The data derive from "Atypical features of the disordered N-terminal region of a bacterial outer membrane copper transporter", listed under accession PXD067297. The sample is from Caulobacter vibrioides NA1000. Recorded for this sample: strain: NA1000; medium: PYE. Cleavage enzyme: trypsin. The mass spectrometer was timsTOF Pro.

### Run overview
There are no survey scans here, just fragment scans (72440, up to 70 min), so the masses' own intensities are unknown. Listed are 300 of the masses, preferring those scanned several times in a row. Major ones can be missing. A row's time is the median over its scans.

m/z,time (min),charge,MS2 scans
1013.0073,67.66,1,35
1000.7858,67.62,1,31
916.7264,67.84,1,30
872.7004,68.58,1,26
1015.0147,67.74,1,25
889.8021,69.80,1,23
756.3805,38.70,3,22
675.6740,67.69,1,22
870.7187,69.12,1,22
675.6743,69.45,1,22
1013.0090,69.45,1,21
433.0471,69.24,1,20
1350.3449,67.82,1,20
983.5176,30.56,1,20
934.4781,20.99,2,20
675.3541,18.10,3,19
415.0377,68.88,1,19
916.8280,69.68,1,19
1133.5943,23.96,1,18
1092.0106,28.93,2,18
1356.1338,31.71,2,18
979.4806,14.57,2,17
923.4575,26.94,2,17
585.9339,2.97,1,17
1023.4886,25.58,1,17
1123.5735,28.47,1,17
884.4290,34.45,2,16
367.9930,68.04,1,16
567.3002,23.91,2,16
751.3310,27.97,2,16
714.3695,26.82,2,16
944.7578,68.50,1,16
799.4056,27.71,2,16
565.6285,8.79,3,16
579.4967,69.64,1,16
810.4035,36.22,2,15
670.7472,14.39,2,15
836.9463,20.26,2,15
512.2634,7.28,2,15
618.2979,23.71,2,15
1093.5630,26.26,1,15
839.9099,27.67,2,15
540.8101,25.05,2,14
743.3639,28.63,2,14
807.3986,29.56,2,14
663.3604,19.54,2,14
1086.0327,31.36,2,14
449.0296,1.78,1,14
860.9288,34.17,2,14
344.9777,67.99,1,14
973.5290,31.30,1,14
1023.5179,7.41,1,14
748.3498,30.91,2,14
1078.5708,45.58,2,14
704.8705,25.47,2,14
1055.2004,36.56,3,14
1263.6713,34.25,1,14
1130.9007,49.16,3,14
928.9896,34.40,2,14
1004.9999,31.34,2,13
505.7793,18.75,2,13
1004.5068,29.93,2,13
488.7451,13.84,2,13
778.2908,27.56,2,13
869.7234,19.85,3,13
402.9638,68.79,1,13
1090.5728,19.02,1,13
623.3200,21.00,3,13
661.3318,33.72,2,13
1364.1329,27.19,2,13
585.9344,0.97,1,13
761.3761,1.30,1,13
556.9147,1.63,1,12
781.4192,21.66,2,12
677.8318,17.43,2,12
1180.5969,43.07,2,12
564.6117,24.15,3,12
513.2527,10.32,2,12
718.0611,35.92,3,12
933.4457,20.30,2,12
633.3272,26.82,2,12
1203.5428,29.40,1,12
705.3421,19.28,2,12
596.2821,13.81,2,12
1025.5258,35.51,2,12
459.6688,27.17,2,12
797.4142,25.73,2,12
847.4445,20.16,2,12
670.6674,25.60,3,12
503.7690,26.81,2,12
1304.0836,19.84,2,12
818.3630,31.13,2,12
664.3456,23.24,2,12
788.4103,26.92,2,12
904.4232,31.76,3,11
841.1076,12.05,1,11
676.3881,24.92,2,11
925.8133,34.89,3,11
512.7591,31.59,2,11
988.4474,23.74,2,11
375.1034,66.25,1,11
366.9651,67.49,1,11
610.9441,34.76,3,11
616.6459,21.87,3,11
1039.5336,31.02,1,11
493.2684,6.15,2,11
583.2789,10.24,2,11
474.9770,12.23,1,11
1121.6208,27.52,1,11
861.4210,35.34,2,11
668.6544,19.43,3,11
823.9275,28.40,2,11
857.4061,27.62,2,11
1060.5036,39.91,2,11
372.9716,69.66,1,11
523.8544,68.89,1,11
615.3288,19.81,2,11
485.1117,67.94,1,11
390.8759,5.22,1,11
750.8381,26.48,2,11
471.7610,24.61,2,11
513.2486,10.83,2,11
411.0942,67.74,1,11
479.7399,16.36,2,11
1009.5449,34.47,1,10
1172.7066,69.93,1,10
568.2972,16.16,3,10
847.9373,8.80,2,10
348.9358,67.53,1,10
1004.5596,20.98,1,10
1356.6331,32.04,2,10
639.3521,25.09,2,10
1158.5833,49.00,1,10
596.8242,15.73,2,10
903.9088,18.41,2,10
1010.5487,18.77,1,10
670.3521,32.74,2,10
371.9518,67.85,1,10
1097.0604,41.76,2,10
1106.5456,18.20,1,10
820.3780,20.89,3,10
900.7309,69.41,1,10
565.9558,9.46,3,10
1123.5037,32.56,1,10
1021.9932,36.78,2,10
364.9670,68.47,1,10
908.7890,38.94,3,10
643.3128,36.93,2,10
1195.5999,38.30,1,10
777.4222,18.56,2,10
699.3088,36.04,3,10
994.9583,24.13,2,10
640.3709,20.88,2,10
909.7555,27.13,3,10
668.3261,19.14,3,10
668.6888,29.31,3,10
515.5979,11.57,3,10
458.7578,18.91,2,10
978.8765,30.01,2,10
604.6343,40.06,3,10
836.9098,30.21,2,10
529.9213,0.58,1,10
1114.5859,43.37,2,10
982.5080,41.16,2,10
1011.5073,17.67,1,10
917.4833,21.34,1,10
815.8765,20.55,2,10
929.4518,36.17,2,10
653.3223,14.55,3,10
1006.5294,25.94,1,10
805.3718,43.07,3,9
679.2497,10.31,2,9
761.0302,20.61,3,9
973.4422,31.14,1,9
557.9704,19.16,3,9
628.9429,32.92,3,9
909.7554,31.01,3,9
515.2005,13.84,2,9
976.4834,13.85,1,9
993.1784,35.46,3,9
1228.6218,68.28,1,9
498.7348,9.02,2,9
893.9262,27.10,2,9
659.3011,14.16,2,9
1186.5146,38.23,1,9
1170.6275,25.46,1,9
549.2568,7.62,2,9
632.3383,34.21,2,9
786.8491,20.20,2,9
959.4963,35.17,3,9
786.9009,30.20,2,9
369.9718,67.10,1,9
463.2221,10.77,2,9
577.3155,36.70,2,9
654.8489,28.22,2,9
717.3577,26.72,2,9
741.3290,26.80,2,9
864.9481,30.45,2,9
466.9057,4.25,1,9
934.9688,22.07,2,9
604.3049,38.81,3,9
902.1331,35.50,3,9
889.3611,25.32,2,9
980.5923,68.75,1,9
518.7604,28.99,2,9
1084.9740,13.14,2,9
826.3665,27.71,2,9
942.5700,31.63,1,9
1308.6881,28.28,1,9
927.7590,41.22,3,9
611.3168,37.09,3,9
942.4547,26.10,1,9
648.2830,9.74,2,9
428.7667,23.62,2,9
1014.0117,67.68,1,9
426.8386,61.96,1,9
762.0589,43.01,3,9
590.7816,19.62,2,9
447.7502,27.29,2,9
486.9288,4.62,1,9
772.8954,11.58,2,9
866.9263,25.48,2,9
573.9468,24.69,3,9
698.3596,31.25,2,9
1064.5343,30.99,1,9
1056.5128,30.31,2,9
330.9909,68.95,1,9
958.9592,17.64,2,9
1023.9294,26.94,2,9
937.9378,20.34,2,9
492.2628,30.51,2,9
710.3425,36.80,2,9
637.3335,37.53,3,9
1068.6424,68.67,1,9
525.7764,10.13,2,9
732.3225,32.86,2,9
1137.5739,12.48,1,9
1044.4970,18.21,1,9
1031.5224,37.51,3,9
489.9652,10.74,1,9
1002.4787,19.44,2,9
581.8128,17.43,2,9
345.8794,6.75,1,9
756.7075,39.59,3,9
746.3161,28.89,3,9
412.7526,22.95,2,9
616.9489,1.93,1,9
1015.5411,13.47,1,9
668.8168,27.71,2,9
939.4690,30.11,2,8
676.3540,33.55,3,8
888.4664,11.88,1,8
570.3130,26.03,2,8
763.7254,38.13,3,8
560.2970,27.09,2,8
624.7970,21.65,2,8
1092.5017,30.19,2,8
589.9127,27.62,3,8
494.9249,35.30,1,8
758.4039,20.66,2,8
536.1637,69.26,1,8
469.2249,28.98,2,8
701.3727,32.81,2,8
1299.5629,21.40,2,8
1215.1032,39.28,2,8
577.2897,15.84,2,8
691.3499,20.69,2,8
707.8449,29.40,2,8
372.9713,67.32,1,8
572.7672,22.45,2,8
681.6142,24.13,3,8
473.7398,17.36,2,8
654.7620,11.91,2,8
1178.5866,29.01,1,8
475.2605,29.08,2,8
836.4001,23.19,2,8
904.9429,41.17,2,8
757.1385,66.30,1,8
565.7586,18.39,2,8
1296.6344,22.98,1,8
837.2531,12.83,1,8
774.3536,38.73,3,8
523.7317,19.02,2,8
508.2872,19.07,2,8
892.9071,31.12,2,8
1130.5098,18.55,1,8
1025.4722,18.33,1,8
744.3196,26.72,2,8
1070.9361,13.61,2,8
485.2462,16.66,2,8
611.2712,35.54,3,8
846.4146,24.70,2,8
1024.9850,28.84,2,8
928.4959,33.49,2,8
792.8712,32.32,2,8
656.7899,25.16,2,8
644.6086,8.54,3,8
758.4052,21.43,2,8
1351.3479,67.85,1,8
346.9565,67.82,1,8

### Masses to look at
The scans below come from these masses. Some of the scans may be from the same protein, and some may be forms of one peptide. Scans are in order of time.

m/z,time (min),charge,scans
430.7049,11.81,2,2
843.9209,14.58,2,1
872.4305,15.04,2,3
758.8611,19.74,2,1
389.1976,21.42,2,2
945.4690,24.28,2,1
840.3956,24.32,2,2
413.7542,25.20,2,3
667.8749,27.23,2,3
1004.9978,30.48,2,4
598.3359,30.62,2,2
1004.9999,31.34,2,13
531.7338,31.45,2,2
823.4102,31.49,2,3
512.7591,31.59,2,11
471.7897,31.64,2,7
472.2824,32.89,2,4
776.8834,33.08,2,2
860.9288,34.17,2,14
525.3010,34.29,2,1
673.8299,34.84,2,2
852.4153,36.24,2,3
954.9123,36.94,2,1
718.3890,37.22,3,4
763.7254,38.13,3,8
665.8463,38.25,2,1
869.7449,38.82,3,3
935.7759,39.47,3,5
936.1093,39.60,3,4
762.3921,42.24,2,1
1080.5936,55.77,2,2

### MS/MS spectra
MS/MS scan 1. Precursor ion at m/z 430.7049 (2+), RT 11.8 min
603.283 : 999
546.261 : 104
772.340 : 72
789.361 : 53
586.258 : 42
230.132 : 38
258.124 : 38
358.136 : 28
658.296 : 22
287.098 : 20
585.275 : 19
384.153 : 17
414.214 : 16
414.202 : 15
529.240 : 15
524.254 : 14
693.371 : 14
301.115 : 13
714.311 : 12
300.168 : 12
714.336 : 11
Best candidate: AWGDNAAR
Confidence: fairly high
Source protein: TonB-dependent receptor (CCNA_02910, A0A0H3CBS1)
Matched peaks: a2 at 230.132 | b2 at 258.124 | internal GDN at 287.098 | y3-NH3 at 300.168 | internal DNA at 301.115 | internal GDNA at 358.136 | y4-NH3 at 414.214 | y5-NH3 at 529.240 | y5 at 546.261 | y6-H2O at 585.275 | y6-NH3 at 586.258 | y6 at 603.283 | y7-NH3 at 772.340 | y7 at 789.361

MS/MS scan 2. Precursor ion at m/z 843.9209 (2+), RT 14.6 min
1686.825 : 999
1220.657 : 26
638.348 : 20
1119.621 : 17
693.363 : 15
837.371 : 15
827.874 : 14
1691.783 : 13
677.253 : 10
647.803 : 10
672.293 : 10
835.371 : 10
Best candidate: TSDYTGQPKAVQTYK
Confidence: low
Source protein: TonB-dependent receptor (CCNA_02910, A0A0H3CBS1), if the peptide is right
Matched peaks: y5 at 638.348 | y10 at 1119.621 | y11 at 1220.657 | precursor at 1686.825

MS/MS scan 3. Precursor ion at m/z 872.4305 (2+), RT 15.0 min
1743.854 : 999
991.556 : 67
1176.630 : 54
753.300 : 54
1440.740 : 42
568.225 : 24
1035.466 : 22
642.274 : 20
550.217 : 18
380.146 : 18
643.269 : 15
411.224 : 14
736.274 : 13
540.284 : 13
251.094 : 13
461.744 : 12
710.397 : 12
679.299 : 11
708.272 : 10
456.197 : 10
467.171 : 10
Best candidate: TSDYTGQPK[+57.0215]AVQTYK
Confidence: low
Source protein: TonB-dependent receptor (CCNA_02910, A0A0H3CBS1), if the peptide is right
Matched peaks: internal DYT at 380.146 | y3 at 411.224 | b4 at 467.171 | b5-H2O at 550.217 | b5 at 568.225 | b7-NH3 at 736.274 | b7 at 753.300 | y8 at 991.556 | b9 at 1035.466 | y10 at 1176.630 | y12 at 1440.740 | precursor at 1743.854

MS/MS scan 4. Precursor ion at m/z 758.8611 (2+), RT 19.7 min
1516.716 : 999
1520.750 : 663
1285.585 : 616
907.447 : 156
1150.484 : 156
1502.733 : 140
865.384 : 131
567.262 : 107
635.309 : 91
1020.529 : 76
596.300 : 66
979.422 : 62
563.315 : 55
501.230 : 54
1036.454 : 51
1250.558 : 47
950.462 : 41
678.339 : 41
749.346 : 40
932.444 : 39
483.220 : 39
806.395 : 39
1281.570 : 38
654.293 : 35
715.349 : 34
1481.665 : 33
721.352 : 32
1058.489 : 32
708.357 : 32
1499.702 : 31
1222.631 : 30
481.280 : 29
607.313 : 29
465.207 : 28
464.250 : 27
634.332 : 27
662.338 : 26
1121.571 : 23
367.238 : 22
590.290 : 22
Best candidate: GPLVNGNPNSPYC[+57.0215]K
Confidence: fairly high
Source protein: TonB-dependent receptor (CCNA_02910, A0A0H3CBS1)
Matched peaks: b4 at 367.238 | b5-NH3 at 464.250 | b5 at 481.280 | y4 at 567.262 | b7-H2O at 634.332 | b7-NH3 at 635.309 | y5 at 654.293 | y13-H2O²⁺ at 721.352 | y7 at 865.384 | b10-H2O at 932.444 | b10 at 950.462 | y8 at 979.422 | y9 at 1036.454 | y10 at 1150.484 | precursor at 1516.716

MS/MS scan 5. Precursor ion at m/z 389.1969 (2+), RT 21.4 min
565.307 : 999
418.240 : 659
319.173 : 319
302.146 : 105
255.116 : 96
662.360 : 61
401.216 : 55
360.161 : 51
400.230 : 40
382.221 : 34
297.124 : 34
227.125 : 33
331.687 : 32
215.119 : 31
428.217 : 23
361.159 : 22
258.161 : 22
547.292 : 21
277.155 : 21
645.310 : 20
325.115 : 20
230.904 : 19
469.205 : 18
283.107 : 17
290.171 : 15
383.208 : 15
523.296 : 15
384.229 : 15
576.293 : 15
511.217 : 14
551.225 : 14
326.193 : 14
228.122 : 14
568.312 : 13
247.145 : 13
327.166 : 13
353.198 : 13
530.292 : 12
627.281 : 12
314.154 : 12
Best candidate: DPFVSGR
Confidence: fairly high
Source protein: TonB-dependent receptor (CCNA_02910, A0A0H3CBS1)
Matched peaks: internal FV at 247.145 | y3-NH3 at 302.146 | y3 at 319.173 | y6²⁺ at 331.687 | b3 at 360.161 | y4-H2O at 400.230 | y4-NH3 at 401.216 | y4 at 418.240 | y5-H2O at 547.292 | y5 at 565.307 | y6 at 662.360

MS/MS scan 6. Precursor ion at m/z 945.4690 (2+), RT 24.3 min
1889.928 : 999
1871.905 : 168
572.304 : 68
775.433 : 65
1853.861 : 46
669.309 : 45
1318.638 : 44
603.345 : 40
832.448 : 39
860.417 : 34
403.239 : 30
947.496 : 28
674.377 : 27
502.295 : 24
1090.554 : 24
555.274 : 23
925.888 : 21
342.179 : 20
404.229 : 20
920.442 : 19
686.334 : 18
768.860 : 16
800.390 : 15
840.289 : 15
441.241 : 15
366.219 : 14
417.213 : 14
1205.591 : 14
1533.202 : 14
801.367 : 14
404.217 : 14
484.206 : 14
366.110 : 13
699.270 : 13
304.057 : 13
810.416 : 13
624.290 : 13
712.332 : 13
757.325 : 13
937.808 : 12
Best candidate: GITSNVNNGSNGTATVDLR
Confidence: high
Source protein: TonB-dependent receptor (CCNA_02910, A0A0H3CBS1)
Matched peaks: y4 at 502.295 | b6-NH3 at 555.274 | b6 at 572.304 | y5 at 603.345 | b7-NH3 at 669.309 | y6 at 674.377 | y7 at 775.433 | b8 at 800.390 | y16-NH3²⁺ at 801.367 | y8 at 832.448 | y17²⁺ at 860.417 | y11 at 1090.554 | y13 at 1318.638 | precursor at 1889.928

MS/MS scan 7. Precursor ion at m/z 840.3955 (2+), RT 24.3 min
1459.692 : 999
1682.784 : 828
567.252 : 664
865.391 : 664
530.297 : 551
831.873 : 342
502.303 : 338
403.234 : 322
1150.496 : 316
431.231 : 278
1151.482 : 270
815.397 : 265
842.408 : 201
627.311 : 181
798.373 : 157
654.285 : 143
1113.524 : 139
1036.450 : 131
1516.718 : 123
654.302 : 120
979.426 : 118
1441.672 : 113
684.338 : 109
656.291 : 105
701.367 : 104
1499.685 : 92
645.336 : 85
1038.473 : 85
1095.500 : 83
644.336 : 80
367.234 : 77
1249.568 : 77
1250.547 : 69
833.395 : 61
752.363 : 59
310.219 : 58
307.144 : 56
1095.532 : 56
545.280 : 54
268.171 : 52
Relative to scan 4, this peptide measures about 163.07 Da heavier. The peaks in common include scan 4's y4, y5, y7, y8, y9 and y10. Shifted by that mass: scan 4's b4 to 530.297 (b5 here), b5 to 644.336 (b6 here), b10 to 1113.524 (b11 here).
Best candidate: YGPLVNGNPNSPYC[+57.0215]K
Confidence: high
Source protein: TonB-dependent receptor (CCNA_02910, A0A0H3CBS1)
Matched peaks: y2 at 307.144 | internal GPLV at 367.234 | a4 at 403.234 | b4 at 431.231 | a5 at 502.303 | b5 at 530.297 | y4 at 567.252 | b6-NH3 at 627.311 | b6 at 644.336 | y5 at 654.285 | b7-NH3 at 684.338 | b7 at 701.367 | b8-NH3 at 798.373 | b8 at 815.397 | precursor-NH3²⁺ at 831.873 | y7 at 865.391 | y8 at 979.426 | y9 at 1036.450 | b11-H2O at 1095.532 | b11 at 1113.524 | y10 at 1150.496 | y11 at 1249.568 | y13-H2O at 1441.672 | y13 at 1459.692 | y14-NH3 at 1499.685 | y14 at 1516.718

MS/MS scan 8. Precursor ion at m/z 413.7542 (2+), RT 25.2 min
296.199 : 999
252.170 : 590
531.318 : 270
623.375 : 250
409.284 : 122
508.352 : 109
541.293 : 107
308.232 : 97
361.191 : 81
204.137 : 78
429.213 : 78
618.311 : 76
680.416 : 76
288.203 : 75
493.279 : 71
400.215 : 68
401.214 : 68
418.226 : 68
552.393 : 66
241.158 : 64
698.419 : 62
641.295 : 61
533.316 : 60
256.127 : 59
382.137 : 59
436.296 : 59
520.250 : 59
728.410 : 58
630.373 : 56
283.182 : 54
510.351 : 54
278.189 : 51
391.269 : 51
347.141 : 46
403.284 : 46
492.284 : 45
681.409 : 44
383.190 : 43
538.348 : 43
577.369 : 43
Best candidate: T[-18.0106]LVLVDGK
Confidence: fairly high
Source protein: TonB-dependent receptor (CCNA_02910, A0A0H3CBS1)
Matched peaks: y2 at 204.137 | b3-H2O at 278.189 | b3 at 296.199 | b4-H2O at 391.269 | y4-H2O at 400.215 | b4 at 409.284 | y4 at 418.226 | b5 at 508.352 | y5 at 531.318 | b6 at 623.375 | y6 at 630.373

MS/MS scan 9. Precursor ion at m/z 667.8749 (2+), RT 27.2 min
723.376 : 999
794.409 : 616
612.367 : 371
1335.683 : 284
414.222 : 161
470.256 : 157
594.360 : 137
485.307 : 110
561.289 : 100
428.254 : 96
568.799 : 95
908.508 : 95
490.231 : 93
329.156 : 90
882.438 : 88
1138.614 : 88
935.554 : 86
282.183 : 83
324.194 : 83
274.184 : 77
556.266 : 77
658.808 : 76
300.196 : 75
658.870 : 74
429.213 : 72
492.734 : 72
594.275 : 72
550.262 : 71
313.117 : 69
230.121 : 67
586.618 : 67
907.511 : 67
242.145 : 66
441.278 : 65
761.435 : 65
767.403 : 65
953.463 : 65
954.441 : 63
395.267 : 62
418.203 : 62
Best candidate: VVTQLAPTPVGN[-17.0265]R
Confidence: medium
Source protein: TonB-dependent receptor (CCNA_02910, A0A0H3CBS1), if the peptide is right
Matched peaks: b3-H2O at 282.183 | b3 at 300.196 | y3 at 329.156 | b4 at 428.254 | y11²⁺ at 568.799 | b6-H2O at 594.360 | b6 at 612.367 | precursor-H2O²⁺ at 658.870 | y7 at 723.376 | y8 at 794.409 | b9 at 907.511

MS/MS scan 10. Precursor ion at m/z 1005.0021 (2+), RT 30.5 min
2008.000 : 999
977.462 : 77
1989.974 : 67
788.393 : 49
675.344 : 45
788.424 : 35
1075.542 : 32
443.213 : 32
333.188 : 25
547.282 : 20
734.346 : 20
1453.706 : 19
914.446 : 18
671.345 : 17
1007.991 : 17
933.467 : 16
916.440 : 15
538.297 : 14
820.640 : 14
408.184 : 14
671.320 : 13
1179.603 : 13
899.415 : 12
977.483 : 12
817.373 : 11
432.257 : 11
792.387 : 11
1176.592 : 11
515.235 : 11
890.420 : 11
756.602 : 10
Best candidate: LANGSIDYVVSTNQN[+0.9840]VASR
Confidence: fairly high
Source protein: TonB-dependent receptor (CCNA_02910, A0A0H3CBS1)
Matched peaks: y3 at 333.188 | y4 at 432.257 | b6-H2O at 538.297 | y5 at 547.282 | b7 at 671.345 | y6 at 675.344 | b8-NH3 at 817.373 | y8 at 890.420 | b9-NH3 at 916.440 | b9 at 933.467 | y9 at 977.462 | y13 at 1453.706

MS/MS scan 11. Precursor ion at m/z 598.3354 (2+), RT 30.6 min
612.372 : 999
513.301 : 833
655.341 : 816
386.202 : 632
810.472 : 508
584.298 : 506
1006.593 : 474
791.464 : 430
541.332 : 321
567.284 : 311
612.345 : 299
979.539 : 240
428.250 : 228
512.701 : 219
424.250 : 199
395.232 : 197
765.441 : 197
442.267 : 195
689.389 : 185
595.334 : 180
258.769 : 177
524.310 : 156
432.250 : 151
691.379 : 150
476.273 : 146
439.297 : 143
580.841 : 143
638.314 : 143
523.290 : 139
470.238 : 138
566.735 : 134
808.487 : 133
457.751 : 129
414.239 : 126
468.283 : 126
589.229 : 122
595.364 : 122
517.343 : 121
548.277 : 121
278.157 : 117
Best candidate: VVTQLAPTPVGN
Confidence: fairly high
Source protein: TonB-dependent receptor (CCNA_02910, A0A0H3CBS1)
Matched peaks: y4 at 386.202 | internal PTPV at 395.232 | b4 at 428.250 | internal VTQL at 442.267 | b5-NH3 at 524.310 | b5 at 541.332 | y6 at 584.298 | b6 at 612.372 | y7-NH3 at 638.314 | y7 at 655.341 | b8 at 810.472 | b10 at 1006.593

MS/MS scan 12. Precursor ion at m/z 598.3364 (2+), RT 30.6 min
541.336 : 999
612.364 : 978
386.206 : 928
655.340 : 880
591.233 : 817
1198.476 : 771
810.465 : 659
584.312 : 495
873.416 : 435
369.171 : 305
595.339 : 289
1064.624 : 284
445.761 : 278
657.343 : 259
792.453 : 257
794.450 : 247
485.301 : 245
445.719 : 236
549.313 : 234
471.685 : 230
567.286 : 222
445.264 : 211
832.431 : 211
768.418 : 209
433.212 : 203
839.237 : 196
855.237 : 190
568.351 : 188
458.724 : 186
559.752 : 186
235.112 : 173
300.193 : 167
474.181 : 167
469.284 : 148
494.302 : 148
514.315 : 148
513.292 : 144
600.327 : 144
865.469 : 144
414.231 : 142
The same precursor as scan 11 and at about the same time. Shared peaks include that scan's b5, b6, b8, y4 and y7.
Best candidate: VVTQLAPTPVGN
Confidence: fairly high
Source protein: TonB-dependent receptor (CCNA_02910, A0A0H3CBS1)
Matched peaks: b3 at 300.193 | y4-NH3 at 369.171 | y4 at 386.206 | b5 at 541.336 | y6-NH3 at 567.286 | y6 at 584.312 | b6-NH3 at 595.339 | b6 at 612.364 | y7 at 655.340 | y8 at 768.418 | b8-H2O at 792.453 | b8 at 810.465

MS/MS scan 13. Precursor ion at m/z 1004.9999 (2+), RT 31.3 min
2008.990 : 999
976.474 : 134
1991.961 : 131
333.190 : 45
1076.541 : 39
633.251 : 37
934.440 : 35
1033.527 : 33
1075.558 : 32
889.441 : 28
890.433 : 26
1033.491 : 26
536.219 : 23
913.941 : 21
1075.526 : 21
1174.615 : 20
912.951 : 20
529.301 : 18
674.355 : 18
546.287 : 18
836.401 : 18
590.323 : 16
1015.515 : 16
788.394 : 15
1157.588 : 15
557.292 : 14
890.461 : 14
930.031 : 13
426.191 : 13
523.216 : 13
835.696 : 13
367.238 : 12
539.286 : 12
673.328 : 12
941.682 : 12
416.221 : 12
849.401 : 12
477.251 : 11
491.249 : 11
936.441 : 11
Best candidate: LAN[+0.9840]GSIDYVVSTNQNVASR
Confidence: fairly high
Source protein: TonB-dependent receptor (CCNA_02910, A0A0H3CBS1)
Matched peaks: y3 at 333.190 | b5-H2O at 426.191 | internal IDYV at 491.249 | a6 at 529.301 | b6-H2O at 539.286 | b6 at 557.292 | y6 at 674.355 | y7 at 788.394 | y8 at 889.441 | y17²⁺ at 912.951 | b9 at 934.440 | y9 at 976.474 | b10-H2O at 1015.515 | b10 at 1033.527 | y10 at 1075.558 | y11-NH3 at 1157.588 | y11 at 1174.615 | precursor at 2008.990

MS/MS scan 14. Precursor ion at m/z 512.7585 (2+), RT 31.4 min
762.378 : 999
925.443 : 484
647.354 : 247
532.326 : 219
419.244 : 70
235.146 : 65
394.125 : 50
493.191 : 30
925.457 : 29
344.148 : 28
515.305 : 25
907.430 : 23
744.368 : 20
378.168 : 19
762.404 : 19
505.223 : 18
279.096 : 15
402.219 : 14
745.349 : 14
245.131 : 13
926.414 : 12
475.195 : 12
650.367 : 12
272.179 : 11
Best candidate: VYDDLMLR
Confidence: high
Source protein: TonB-dependent receptor (CCNA_02910, A0A0H3CBS1)
Matched peaks: a2 at 235.146 | b2-H2O at 245.131 | internal YD at 279.096 | b3 at 378.168 | internal YDD at 394.125 | y3-NH3 at 402.219 | y3 at 419.244 | b4 at 493.191 | y4-NH3 at 515.305 | y4 at 532.326 | y5 at 647.354 | y6-H2O at 744.368 | y6-NH3 at 745.349 | y6 at 762.378 | y7-H2O at 907.430 | y7 at 925.443

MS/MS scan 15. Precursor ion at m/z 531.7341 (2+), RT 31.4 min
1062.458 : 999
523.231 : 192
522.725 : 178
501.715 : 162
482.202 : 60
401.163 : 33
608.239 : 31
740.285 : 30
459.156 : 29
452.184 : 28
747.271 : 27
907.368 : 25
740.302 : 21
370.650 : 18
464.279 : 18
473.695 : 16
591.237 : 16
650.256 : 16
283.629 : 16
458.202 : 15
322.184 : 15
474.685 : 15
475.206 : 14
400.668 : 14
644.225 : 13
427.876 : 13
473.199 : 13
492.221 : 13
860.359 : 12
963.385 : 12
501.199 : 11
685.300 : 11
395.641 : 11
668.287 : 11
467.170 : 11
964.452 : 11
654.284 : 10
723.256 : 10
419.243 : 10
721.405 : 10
Relative to scan 14, the neutral mass is about 37.95 Da heavier. Shared peaks include that scan's y3. Shifted by that mass: scan 14's y5 to 685.300, y7 to 963.385.
Best candidate: VYDDLMLR with a calcium ion in place of two protons (+37.947 Da); the site is not settled
Confidence: low
Source protein: TonB-dependent receptor (CCNA_02910, A0A0H3CBS1), if the peptide is right
Matched peaks: y6²⁺ at 400.668 | y3 at 419.243 | y7-H2O²⁺ at 473.199 | y7²⁺ at 482.202 | precursor-H2O²⁺ at 522.725 | precursor-H2O²⁺+i at 523.231 | b5 at 644.225 | y5 at 685.300 | y7 at 963.385 | precursor at 1062.458

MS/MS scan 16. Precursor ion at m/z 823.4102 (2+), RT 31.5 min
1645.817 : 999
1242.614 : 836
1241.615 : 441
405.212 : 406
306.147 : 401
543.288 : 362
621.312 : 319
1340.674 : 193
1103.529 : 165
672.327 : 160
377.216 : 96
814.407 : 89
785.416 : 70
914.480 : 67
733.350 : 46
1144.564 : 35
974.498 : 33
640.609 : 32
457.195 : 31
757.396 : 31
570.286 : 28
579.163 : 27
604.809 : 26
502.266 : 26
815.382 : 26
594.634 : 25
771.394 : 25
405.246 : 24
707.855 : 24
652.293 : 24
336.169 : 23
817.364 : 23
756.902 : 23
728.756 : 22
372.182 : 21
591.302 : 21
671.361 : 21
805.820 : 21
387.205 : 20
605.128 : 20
Best candidate: TGFVPSGSGAIEPGRVD
Confidence: high
Source protein: TonB-dependent receptor (CCNA_02910, A0A0H3CBS1)
Matched peaks: b3 at 306.147 | y3-NH3 at 372.182 | a4 at 377.216 | b4-H2O at 387.205 | b4 at 405.212 | b5 at 502.266 | y5 at 543.288 | y13²⁺ at 621.312 | y6 at 672.327 | b8 at 733.350 | b16²⁺ at 756.902 | y7 at 785.416 | precursor-H2O²⁺ at 814.407 | b11 at 974.498 | b12 at 1103.529 | y12 at 1144.564 | y13 at 1241.615 | y14 at 1340.674 | precursor at 1645.817

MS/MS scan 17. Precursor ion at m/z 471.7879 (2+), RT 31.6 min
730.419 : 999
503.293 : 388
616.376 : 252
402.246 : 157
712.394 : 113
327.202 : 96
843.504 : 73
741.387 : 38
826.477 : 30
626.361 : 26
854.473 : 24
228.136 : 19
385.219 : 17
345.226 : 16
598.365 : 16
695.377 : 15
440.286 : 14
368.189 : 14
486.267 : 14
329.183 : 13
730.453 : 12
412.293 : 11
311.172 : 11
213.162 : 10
Best candidate: VINLTGLGR
Confidence: high
Source protein: TonB-dependent receptor (CCNA_02910, A0A0H3CBS1)
Matched peaks: b2 at 213.162 | internal IN at 228.136 | internal NLT-H2O at 311.172 | b3 at 327.202 | internal NLT at 329.183 | y3 at 345.226 | y4-NH3 at 385.219 | y4 at 402.246 | a4 at 412.293 | b4 at 440.286 | y5-NH3 at 486.267 | y5 at 503.293 | y6 at 616.376 | y7 at 730.419 | y8-NH3 at 826.477 | y8 at 843.504

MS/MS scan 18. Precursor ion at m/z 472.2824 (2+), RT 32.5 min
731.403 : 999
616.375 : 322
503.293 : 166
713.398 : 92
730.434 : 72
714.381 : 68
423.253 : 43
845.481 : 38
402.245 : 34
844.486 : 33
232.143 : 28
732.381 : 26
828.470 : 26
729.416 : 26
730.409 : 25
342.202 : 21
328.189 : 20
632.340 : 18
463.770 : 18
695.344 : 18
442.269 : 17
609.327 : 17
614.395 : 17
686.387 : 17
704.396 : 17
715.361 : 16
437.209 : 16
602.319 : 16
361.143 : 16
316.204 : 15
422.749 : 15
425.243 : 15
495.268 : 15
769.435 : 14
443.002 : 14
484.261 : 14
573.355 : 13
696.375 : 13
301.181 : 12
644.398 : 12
Against scan 17, the neutral mass is about 0.99 Da heavier. Shared peaks include that scan's y4, y5 and y6. Shifted by that mass: that scan's b3 to 328.189, y7 to 731.403, y8 to 844.486.
Best candidate: VIN[+0.9840]LTGLGR
Confidence: high
Source protein: TonB-dependent receptor (CCNA_02910, A0A0H3CBS1)
Matched peaks: y2 at 232.143 | b3 at 328.189 | internal IN[+0.9840]L at 342.202 | y4 at 402.245 | y8²⁺ at 422.749 | b4-H2O at 423.253 | precursor-NH3²⁺ at 463.770 | y5 at 503.293 | y6 at 616.375 | y7-H2O at 713.398 | y7-NH3 at 714.381 | y7 at 731.403 | b8 at 769.435 | y8 at 844.486

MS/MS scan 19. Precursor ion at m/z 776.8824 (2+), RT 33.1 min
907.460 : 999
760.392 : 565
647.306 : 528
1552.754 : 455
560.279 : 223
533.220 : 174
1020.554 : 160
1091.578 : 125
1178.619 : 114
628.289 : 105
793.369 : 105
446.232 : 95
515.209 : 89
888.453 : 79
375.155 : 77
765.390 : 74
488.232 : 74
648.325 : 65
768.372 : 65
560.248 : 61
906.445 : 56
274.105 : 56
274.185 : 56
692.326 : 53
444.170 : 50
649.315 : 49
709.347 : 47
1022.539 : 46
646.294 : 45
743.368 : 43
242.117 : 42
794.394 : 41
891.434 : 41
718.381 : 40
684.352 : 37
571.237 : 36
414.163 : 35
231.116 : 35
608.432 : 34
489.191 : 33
Best candidate: TSADSALFLSNGDVR
Confidence: high
Source protein: TonB-dependent receptor (CCNA_02910, A0A0H3CBS1)
Matched peaks: b3-H2O at 242.117 | internal SAD at 274.105 | y2 at 274.185 | b4 at 375.155 | b5-H2O at 444.170 | y4 at 446.232 | b6-H2O at 515.209 | b6 at 533.220 | y5 at 560.279 | b7-H2O at 628.289 | b7 at 646.294 | y6 at 647.306 | y7-NH3 at 743.368 | y7 at 760.392 | precursor-NH3²⁺ at 768.372 | b8 at 793.369 | b9-H2O at 888.453 | b9 at 906.445 | y8 at 907.460 | y9 at 1020.554 | y10 at 1091.578 | y11 at 1178.619 | precursor at 1552.754

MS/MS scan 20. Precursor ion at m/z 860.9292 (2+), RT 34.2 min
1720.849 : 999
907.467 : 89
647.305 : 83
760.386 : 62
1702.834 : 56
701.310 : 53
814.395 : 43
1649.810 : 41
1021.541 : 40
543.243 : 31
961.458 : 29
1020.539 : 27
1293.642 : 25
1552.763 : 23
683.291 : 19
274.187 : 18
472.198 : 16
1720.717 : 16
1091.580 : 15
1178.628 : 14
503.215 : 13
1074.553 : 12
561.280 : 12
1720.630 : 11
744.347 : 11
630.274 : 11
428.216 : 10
Compared with scan 19, the neutral mass is about 168.09 Da heavier. Recurring here: that scan's y2, y6, y7, y8, y9, y10 and y11. Shifted by that mass: scan 19's b4 to 543.243 (b6 here), b6 to 701.310 (b8 here), b7 to 814.395 (b9 here), b8 to 961.458 (b10 here), b9 to 1074.553 (b11 here).
Best candidate: APTSADSALFLSNGDVR
Confidence: high
Source protein: TonB-dependent receptor (CCNA_02910, A0A0H3CBS1)
Matched peaks: y2 at 274.187 | b5 at 428.216 | b6 at 543.243 | b7 at 630.274 | y6 at 647.305 | b8-H2O at 683.291 | b8 at 701.310 | y7 at 760.386 | b9 at 814.395 | y8 at 907.467 | b10 at 961.458 | y9 at 1020.539 | b11 at 1074.553 | y10 at 1091.580 | y11 at 1178.628 | y12 at 1293.642 | y15 at 1552.763 | y16 at 1649.810 | precursor at 1720.849

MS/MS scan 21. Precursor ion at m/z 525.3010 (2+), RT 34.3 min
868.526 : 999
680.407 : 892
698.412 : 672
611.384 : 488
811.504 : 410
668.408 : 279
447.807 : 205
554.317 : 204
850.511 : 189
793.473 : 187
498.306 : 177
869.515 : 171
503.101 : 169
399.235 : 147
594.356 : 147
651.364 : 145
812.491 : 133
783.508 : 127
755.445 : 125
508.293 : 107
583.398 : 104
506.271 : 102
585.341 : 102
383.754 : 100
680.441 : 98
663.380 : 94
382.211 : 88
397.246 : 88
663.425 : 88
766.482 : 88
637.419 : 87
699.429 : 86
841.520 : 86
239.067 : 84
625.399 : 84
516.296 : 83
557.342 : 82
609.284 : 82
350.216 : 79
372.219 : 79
Best candidate: KGNVVLSLGY
Confidence: high
Source protein: TonB-dependent receptor (CCNA_02910, A0A0H3CBS1)
Matched peaks: b4-NH3 at 382.211 | b8-H2O²⁺ at 397.246 | b4 at 399.235 | b5 at 498.306 | precursor-H2O²⁺ at 516.296 | b6-NH3 at 594.356 | b6 at 611.384 | y6 at 651.364 | b7-H2O at 680.407 | b7 at 698.412 | a8 at 783.508 | b8 at 811.504 | b9-H2O at 850.511 | b9 at 868.526

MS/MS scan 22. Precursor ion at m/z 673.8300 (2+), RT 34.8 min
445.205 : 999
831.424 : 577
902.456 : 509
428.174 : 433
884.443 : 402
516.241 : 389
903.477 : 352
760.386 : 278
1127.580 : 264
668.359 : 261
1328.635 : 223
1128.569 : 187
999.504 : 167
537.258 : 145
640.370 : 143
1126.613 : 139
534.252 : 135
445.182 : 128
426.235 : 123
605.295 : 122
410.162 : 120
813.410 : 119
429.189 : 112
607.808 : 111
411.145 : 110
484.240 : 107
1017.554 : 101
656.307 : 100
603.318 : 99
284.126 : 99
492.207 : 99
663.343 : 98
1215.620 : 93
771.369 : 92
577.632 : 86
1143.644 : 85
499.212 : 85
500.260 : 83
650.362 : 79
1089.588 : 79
Best candidate: APSIGELYAPQSN
Confidence: high
Source protein: TonB-dependent receptor (CCNA_02910, A0A0H3CBS1)
Matched peaks: b5 at 426.235 | y4-NH3 at 428.174 | y4 at 445.205 | internal PSIGE at 484.240 | y5-NH3 at 499.212 | y5 at 516.241 | b6-H2O at 537.258 | a7 at 640.370 | b7-H2O at 650.362 | b7 at 668.359 | b8-H2O at 813.410 | b8 at 831.424 | b9-H2O at 884.443 | b9 at 902.456 | b10 at 999.504 | b11 at 1127.580

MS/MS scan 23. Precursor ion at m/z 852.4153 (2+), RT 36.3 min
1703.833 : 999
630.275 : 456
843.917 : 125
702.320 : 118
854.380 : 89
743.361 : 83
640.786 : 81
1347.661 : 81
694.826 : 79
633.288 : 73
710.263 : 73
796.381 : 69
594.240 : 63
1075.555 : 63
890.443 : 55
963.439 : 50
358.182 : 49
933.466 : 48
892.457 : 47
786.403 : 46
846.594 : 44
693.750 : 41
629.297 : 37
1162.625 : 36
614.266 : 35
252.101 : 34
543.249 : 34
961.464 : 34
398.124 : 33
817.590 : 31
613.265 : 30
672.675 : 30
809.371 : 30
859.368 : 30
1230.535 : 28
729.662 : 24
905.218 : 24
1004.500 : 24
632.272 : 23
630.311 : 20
Best candidate: APTSADSALFLSN[-17.0265]GDVR
Confidence: very low
Source protein: TonB-dependent receptor (CCNA_02910, A0A0H3CBS1), if the peptide is right
Matched peaks: b6 at 543.249 | y6-NH3 at 613.265 | b7 at 630.275 | y12-NH3²⁺ at 630.311 | y7 at 743.361 | b9-H2O at 796.381 | precursor-NH3²⁺ at 843.917 | y8 at 890.443 | a10 at 933.466 | b10 at 961.464 | y13 at 1347.661 | precursor at 1703.833

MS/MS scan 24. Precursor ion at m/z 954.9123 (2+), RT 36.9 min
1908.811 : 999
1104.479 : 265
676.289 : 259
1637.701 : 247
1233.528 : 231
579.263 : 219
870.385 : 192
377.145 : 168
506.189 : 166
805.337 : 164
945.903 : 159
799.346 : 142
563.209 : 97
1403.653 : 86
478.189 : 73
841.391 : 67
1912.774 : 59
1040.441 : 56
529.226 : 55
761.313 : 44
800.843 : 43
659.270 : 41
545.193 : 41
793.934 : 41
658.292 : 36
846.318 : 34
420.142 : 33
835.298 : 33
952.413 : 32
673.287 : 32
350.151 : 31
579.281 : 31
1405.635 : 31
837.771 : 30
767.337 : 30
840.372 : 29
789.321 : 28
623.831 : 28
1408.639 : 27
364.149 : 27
Best candidate: NDFEGLEFSAGYSETDK
Confidence: high
Source protein: TonB-dependent receptor (CCNA_02910, A0A0H3CBS1)
Matched peaks: internal EFS at 364.149 | b3 at 377.145 | b4 at 506.189 | b5-H2O at 545.193 | b5 at 563.209 | y5 at 579.263 | b6-H2O at 658.292 | b6-NH3 at 659.270 | b6 at 676.289 | y7 at 799.346 | b7 at 805.337 | y15²⁺ at 840.372 | y8 at 870.385 | precursor-H2O²⁺ at 945.903 | b8 at 952.413 | y10 at 1104.479 | y11 at 1233.528 | y13 at 1403.653 | precursor at 1908.811

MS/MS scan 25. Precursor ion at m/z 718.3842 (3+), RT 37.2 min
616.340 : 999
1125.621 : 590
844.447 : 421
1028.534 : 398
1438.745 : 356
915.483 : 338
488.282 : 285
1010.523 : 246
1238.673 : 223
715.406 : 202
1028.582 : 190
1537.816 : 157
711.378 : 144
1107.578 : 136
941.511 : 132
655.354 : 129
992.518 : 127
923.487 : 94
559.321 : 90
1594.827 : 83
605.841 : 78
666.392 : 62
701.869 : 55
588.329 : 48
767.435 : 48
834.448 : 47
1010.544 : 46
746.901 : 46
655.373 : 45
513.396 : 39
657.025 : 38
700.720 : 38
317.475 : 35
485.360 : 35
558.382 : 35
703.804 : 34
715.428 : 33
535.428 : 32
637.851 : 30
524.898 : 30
Best candidate: IARPDLTSSSPIAQ[+0.9840]VGAAELR
Confidence: high
Source protein: TonB-dependent receptor (CCNA_02910, A0A0H3CBS1)
Matched peaks: y4 at 488.282 | y5 at 559.321 | y6 at 616.340 | b13²⁺ at 655.354 | b6 at 666.392 | y7 at 715.406 | b7 at 767.435 | y8 at 844.447 | y9 at 915.483 | b9-H2O at 923.487 | b9 at 941.511 | b10-H2O at 1010.523 | y10-H2O at 1010.544 | b10 at 1028.534 | y10 at 1028.582 | b11-H2O at 1107.578 | y11 at 1125.621 | b12 at 1238.673 | b14 at 1438.745 | b15 at 1537.816 | b16 at 1594.827

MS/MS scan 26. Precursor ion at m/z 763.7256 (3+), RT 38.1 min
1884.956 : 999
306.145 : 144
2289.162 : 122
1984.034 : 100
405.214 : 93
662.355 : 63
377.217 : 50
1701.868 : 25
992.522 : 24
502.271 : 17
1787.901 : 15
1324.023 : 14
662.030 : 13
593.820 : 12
Against scan 16, the neutral mass is about 643.35 Da heavier. Recurring here: scan 16's b3, b4 and b5. Moved by the same mass: that scan's y12 to 1787.901 (y18 here), y13 to 1884.956 (y19 here), y14 to 1984.034 (y20 here).
Best candidate: TGFVPSGSGAIEPGRVDPFVSGR
Confidence: low
Source protein: TonB-dependent receptor (CCNA_02910, A0A0H3CBS1), if the peptide is right
Matched peaks: b3 at 306.145 | a4 at 377.217 | b4 at 405.214 | b5 at 502.271 | y11²⁺ at 593.820 | y6 at 662.355 | y20²⁺ at 992.522 | y18 at 1787.901 | y19 at 1884.956 | y20 at 1984.034 | precursor at 2289.162

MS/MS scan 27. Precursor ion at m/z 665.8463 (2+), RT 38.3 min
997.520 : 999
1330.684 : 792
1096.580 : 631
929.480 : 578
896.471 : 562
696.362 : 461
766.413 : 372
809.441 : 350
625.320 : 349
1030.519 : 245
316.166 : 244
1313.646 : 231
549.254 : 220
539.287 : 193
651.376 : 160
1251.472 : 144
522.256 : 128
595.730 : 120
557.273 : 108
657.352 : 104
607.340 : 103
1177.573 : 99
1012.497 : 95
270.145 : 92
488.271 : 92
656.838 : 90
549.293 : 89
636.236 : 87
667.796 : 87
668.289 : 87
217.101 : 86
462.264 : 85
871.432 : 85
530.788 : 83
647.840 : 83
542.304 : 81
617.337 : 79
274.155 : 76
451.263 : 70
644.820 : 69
Best candidate: FSVTSLASYEVK
Confidence: high
Source protein: TonB-dependent receptor (CCNA_02910, A0A0H3CBS1)
Matched peaks: b3-H2O at 316.166 | b5 at 522.256 | y5 at 625.320 | precursor-H2O²⁺ at 656.838 | y6 at 696.362 | y7 at 809.441 | y8 at 896.471 | y9 at 997.520 | y10 at 1096.580 | precursor at 1330.684

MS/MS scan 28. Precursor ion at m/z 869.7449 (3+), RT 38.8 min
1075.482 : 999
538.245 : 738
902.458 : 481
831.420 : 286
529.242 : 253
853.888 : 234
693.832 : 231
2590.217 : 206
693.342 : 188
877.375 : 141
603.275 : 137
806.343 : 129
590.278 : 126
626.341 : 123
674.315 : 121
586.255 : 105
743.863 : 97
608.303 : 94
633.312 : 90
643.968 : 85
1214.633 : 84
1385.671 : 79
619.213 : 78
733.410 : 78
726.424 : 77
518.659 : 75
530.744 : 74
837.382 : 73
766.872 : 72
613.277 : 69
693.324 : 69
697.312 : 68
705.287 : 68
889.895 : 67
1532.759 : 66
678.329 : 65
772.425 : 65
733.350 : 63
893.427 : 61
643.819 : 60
Best candidate: APSIGELYAPQSNGFPTATDPC[+57.0215]SAR
Confidence: fairly high
Source protein: TonB-dependent receptor (CCNA_02910, A0A0H3CBS1)
Matched peaks: y10-H2O²⁺ at 529.242 | y10²⁺ at 538.245 | y5 at 590.278 | y11-NH3²⁺ at 603.275 | y13²⁺ at 697.312 | y6 at 705.287 | y7 at 806.343 | b8 at 831.420 | y8 at 877.375 | b9 at 902.458 | y10 at 1075.482 | b14 at 1385.671 | b15 at 1532.759

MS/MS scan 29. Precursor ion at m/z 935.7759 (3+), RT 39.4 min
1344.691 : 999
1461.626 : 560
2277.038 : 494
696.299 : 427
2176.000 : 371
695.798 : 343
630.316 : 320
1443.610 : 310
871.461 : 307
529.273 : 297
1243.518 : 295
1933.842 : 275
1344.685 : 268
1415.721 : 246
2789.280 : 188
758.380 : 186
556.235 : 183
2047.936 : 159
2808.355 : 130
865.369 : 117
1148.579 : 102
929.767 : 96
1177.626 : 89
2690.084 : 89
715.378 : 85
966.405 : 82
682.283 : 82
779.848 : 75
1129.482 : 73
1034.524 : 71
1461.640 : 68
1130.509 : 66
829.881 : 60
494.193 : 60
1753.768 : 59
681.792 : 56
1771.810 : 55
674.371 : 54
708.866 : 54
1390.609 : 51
Best candidate: RYDDTVDTYNFAPVNYIQTPQER
Confidence: high
Source protein: TonB-dependent receptor (CCNA_02910, A0A0H3CBS1)
Matched peaks: y4 at 529.273 | b9-H2O²⁺ at 556.235 | y5 at 630.316 | b11²⁺ at 695.798 | b11²⁺+i at 696.299 | internal PVNYIQ at 715.378 | y6 at 758.380 | b13²⁺ at 779.848 | b7 at 865.369 | y7 at 871.461 | precursor-H2O³⁺ at 929.767 | b8 at 966.405 | y8 at 1034.524 | b9 at 1129.482 | b19-NH3²⁺ at 1130.509 | y9 at 1148.579 | b10 at 1243.518 | y11 at 1344.691 | b11 at 1390.609 | y12 at 1415.721 | b12-H2O at 1443.610 | b12 at 1461.626 | b15-H2O at 1753.768 | b15 at 1771.810 | b17 at 2047.936 | b18 at 2176.000 | b19 at 2277.038

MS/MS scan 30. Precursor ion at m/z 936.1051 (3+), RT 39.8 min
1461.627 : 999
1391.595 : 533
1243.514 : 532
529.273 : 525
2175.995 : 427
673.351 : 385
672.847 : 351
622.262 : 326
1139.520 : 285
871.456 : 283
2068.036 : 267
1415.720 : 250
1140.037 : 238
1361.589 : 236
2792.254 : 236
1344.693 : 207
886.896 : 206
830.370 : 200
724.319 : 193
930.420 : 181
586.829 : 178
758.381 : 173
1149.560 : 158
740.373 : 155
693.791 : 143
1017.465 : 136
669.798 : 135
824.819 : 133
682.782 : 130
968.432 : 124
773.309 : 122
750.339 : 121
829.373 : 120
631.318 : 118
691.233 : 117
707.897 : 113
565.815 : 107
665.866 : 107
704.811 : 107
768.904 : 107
Best candidate: RYDDTVDTYNFAPVNYIQTPQER picked at isotope +1
Confidence: low
Lower-ranked matches: RYDDTVDTYNFAPVN[+0.9840]YIQTPQER [very low]
A deamidated peptide is hard to tell from a heavier isotope of the unmodified one.
Source protein: TonB-dependent receptor (CCNA_02910, A0A0H3CBS1)
Matched peaks under the best match: y4 at 529.273 | b10²⁺ at 622.262 | y11²⁺ at 672.847 | y11²⁺+i at 673.351 | y6-H2O at 740.373 | b6 at 750.339 | y6 at 758.381 | b14²⁺ at 829.373 | y7 at 871.456 | b10 at 1243.514 | y11 at 1344.693 | y12 at 1415.720 | b12 at 1461.627 | b18 at 2175.995

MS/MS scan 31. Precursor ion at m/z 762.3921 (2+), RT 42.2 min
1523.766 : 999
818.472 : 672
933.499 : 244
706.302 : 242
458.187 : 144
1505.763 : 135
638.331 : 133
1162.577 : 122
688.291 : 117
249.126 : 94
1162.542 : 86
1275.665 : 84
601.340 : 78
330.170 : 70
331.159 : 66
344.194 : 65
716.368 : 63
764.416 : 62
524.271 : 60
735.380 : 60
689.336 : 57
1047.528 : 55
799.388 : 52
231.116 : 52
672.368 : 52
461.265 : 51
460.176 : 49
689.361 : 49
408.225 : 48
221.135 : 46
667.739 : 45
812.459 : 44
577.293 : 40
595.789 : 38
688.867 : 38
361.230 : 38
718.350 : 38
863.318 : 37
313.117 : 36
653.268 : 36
Best candidate: FTLDNN[+0.9840]PFLTAAAK
Confidence: high
Source protein: TonB-dependent receptor (CCNA_02910, A0A0H3CBS1)
Matched peaks: b2-H2O at 231.116 | b2 at 249.126 | b3-H2O at 344.194 | internal LDNN[+0.9840] at 458.187 | y5 at 461.265 | y10²⁺ at 524.271 | y12²⁺ at 638.331 | b6-H2O at 688.291 | y13²⁺ at 688.867 | b6 at 706.302 | y8 at 818.472 | y9 at 933.499 | y10 at 1047.528 | y11 at 1162.577 | y12 at 1275.665 | precursor at 1523.766

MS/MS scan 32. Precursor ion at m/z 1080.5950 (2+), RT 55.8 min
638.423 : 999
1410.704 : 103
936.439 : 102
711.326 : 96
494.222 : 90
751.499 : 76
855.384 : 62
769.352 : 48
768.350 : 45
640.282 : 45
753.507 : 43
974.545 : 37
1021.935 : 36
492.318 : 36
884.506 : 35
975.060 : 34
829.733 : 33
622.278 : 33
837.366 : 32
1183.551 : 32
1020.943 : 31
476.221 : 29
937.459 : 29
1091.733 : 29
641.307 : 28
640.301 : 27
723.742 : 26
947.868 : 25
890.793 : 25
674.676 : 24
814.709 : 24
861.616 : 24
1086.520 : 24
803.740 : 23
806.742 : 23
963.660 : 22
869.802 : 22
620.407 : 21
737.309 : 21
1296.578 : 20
Best candidate: [-17.0265]-QTPTTQAGSVDLNLIPPALIK
Confidence: fairly high
Source protein: TonB-dependent receptor (CCNA_02910, A0A0H3CBS1)
Matched peaks: internal PPALI at 492.318 | b5-H2O at 494.222 | b6-H2O at 622.278 | y6 at 638.423 | b6 at 640.301 | b7 at 711.326 | y7 at 751.499 | b8 at 768.350 | b9-H2O at 837.366 | b9 at 855.384 | b10-H2O at 936.439 | y19²⁺ at 974.545 | y10 at 1091.733

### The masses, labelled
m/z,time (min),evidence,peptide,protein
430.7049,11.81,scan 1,AWGDNAAR,TonB-dependent receptor (A0A0H3CBS1)
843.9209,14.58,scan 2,TSDYTGQPKAVQTYK (uncertain),"TonB-dependent receptor (A0A0H3CBS1), if the peptide is right"
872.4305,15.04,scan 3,TSDYTGQPK[+57.0215]AVQTYK (only a guess),"TonB-dependent receptor (A0A0H3CBS1), if the peptide is right"
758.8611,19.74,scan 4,GPLVNGNPNSPYC[+57.0215]K,TonB-dependent receptor (A0A0H3CBS1)
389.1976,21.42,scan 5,DPFVSGR,TonB-dependent receptor (A0A0H3CBS1)
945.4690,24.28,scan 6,GITSNVNNGSNGTATVDLR,TonB-dependent receptor (A0A0H3CBS1)
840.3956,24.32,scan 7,YGPLVNGNPNSPYC[+57.0215]K,TonB-dependent receptor (A0A0H3CBS1)
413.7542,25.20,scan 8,T[-18.0106]LVLVDGK,TonB-dependent receptor (A0A0H3CBS1)
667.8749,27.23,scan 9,VVTQLAPTPVGN[-17.0265]R (uncertain),"TonB-dependent receptor (A0A0H3CBS1), if the peptide is right"
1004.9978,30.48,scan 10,LANGSIDYVVSTNQN[+0.9840]VASR,TonB-dependent receptor (A0A0H3CBS1)
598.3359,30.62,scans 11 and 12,VVTQLAPTPVGN,TonB-dependent receptor (A0A0H3CBS1)
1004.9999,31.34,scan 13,LAN[+0.9840]GSIDYVVSTNQNVASR,TonB-dependent receptor (A0A0H3CBS1)
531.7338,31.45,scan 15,"VYDDLMLR and a calcium ion in place of two protons (+37.947 Da), position not fixed by the fragments (uncertain)","TonB-dependent receptor (A0A0H3CBS1), if the peptide is right"
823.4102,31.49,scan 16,TGFVPSGSGAIEPGRVD,TonB-dependent receptor (A0A0H3CBS1)
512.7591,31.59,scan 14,VYDDLMLR,TonB-dependent receptor (A0A0H3CBS1)
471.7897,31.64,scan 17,VINLTGLGR,TonB-dependent receptor (A0A0H3CBS1)
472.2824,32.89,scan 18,VIN[+0.9840]LTGLGR,TonB-dependent receptor (A0A0H3CBS1)
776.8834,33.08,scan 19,TSADSALFLSNGDVR,TonB-dependent receptor (A0A0H3CBS1)
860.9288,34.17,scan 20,APTSADSALFLSNGDVR,TonB-dependent receptor (A0A0H3CBS1)
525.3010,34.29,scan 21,KGNVVLSLGY,TonB-dependent receptor (A0A0H3CBS1)
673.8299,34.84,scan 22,APSIGELYAPQSN,TonB-dependent receptor (A0A0H3CBS1)
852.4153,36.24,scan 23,APTSADSALFLSN[-17.0265]GDVR (only a guess),"TonB-dependent receptor (A0A0H3CBS1), if the peptide is right"
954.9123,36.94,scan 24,NDFEGLEFSAGYSETDK,TonB-dependent receptor (A0A0H3CBS1)
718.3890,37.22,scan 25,IARPDLTSSSPIAQ[+0.9840]VGAAELR,TonB-dependent receptor (A0A0H3CBS1)
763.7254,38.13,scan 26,TGFVPSGSGAIEPGRVDPFVSGR (uncertain),"TonB-dependent receptor (A0A0H3CBS1), if the peptide is right"
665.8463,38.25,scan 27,FSVTSLASYEVK,TonB-dependent receptor (A0A0H3CBS1)
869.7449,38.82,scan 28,APSIGELYAPQSNGFPTATDPC[+57.0215]SAR,TonB-dependent receptor (A0A0H3CBS1)
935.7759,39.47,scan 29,RYDDTVDTYNFAPVNYIQTPQER,TonB-dependent receptor (A0A0H3CBS1)
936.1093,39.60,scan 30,RYDDTVDTYNFAPVNYIQTPQER picked at isotope +1 (uncertain),TonB-dependent receptor (A0A0H3CBS1)
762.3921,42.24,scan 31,FTLDNN[+0.9840]PFLTAAAK,TonB-dependent receptor (A0A0H3CBS1)
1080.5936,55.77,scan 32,[-17.0265]-QTPTTQAGSVDLNLIPPALIK,TonB-dependent receptor (A0A0H3CBS1)

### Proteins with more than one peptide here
- Scans 1, 4, 5, 6, 7, 8, 10, 11, 12, 13, 14, 16, 17, 18, 19, 20, 21, 22, 24, 25, 27, 28, 29, 30, 31 and 32: 22 peptides of TonB-dependent receptor (CCNA_02910, A0A0H3CBS1). These scans cover residues 48-68, 88-106, 113-120, 122-142, 170-186, 206-215, 233-324, 340-351, 356-369, 636-643, 652-676, 768-782 and 787-805 of its 979 residues. Scans 2, 3, 9, 15, 23 and 26 may belong here too.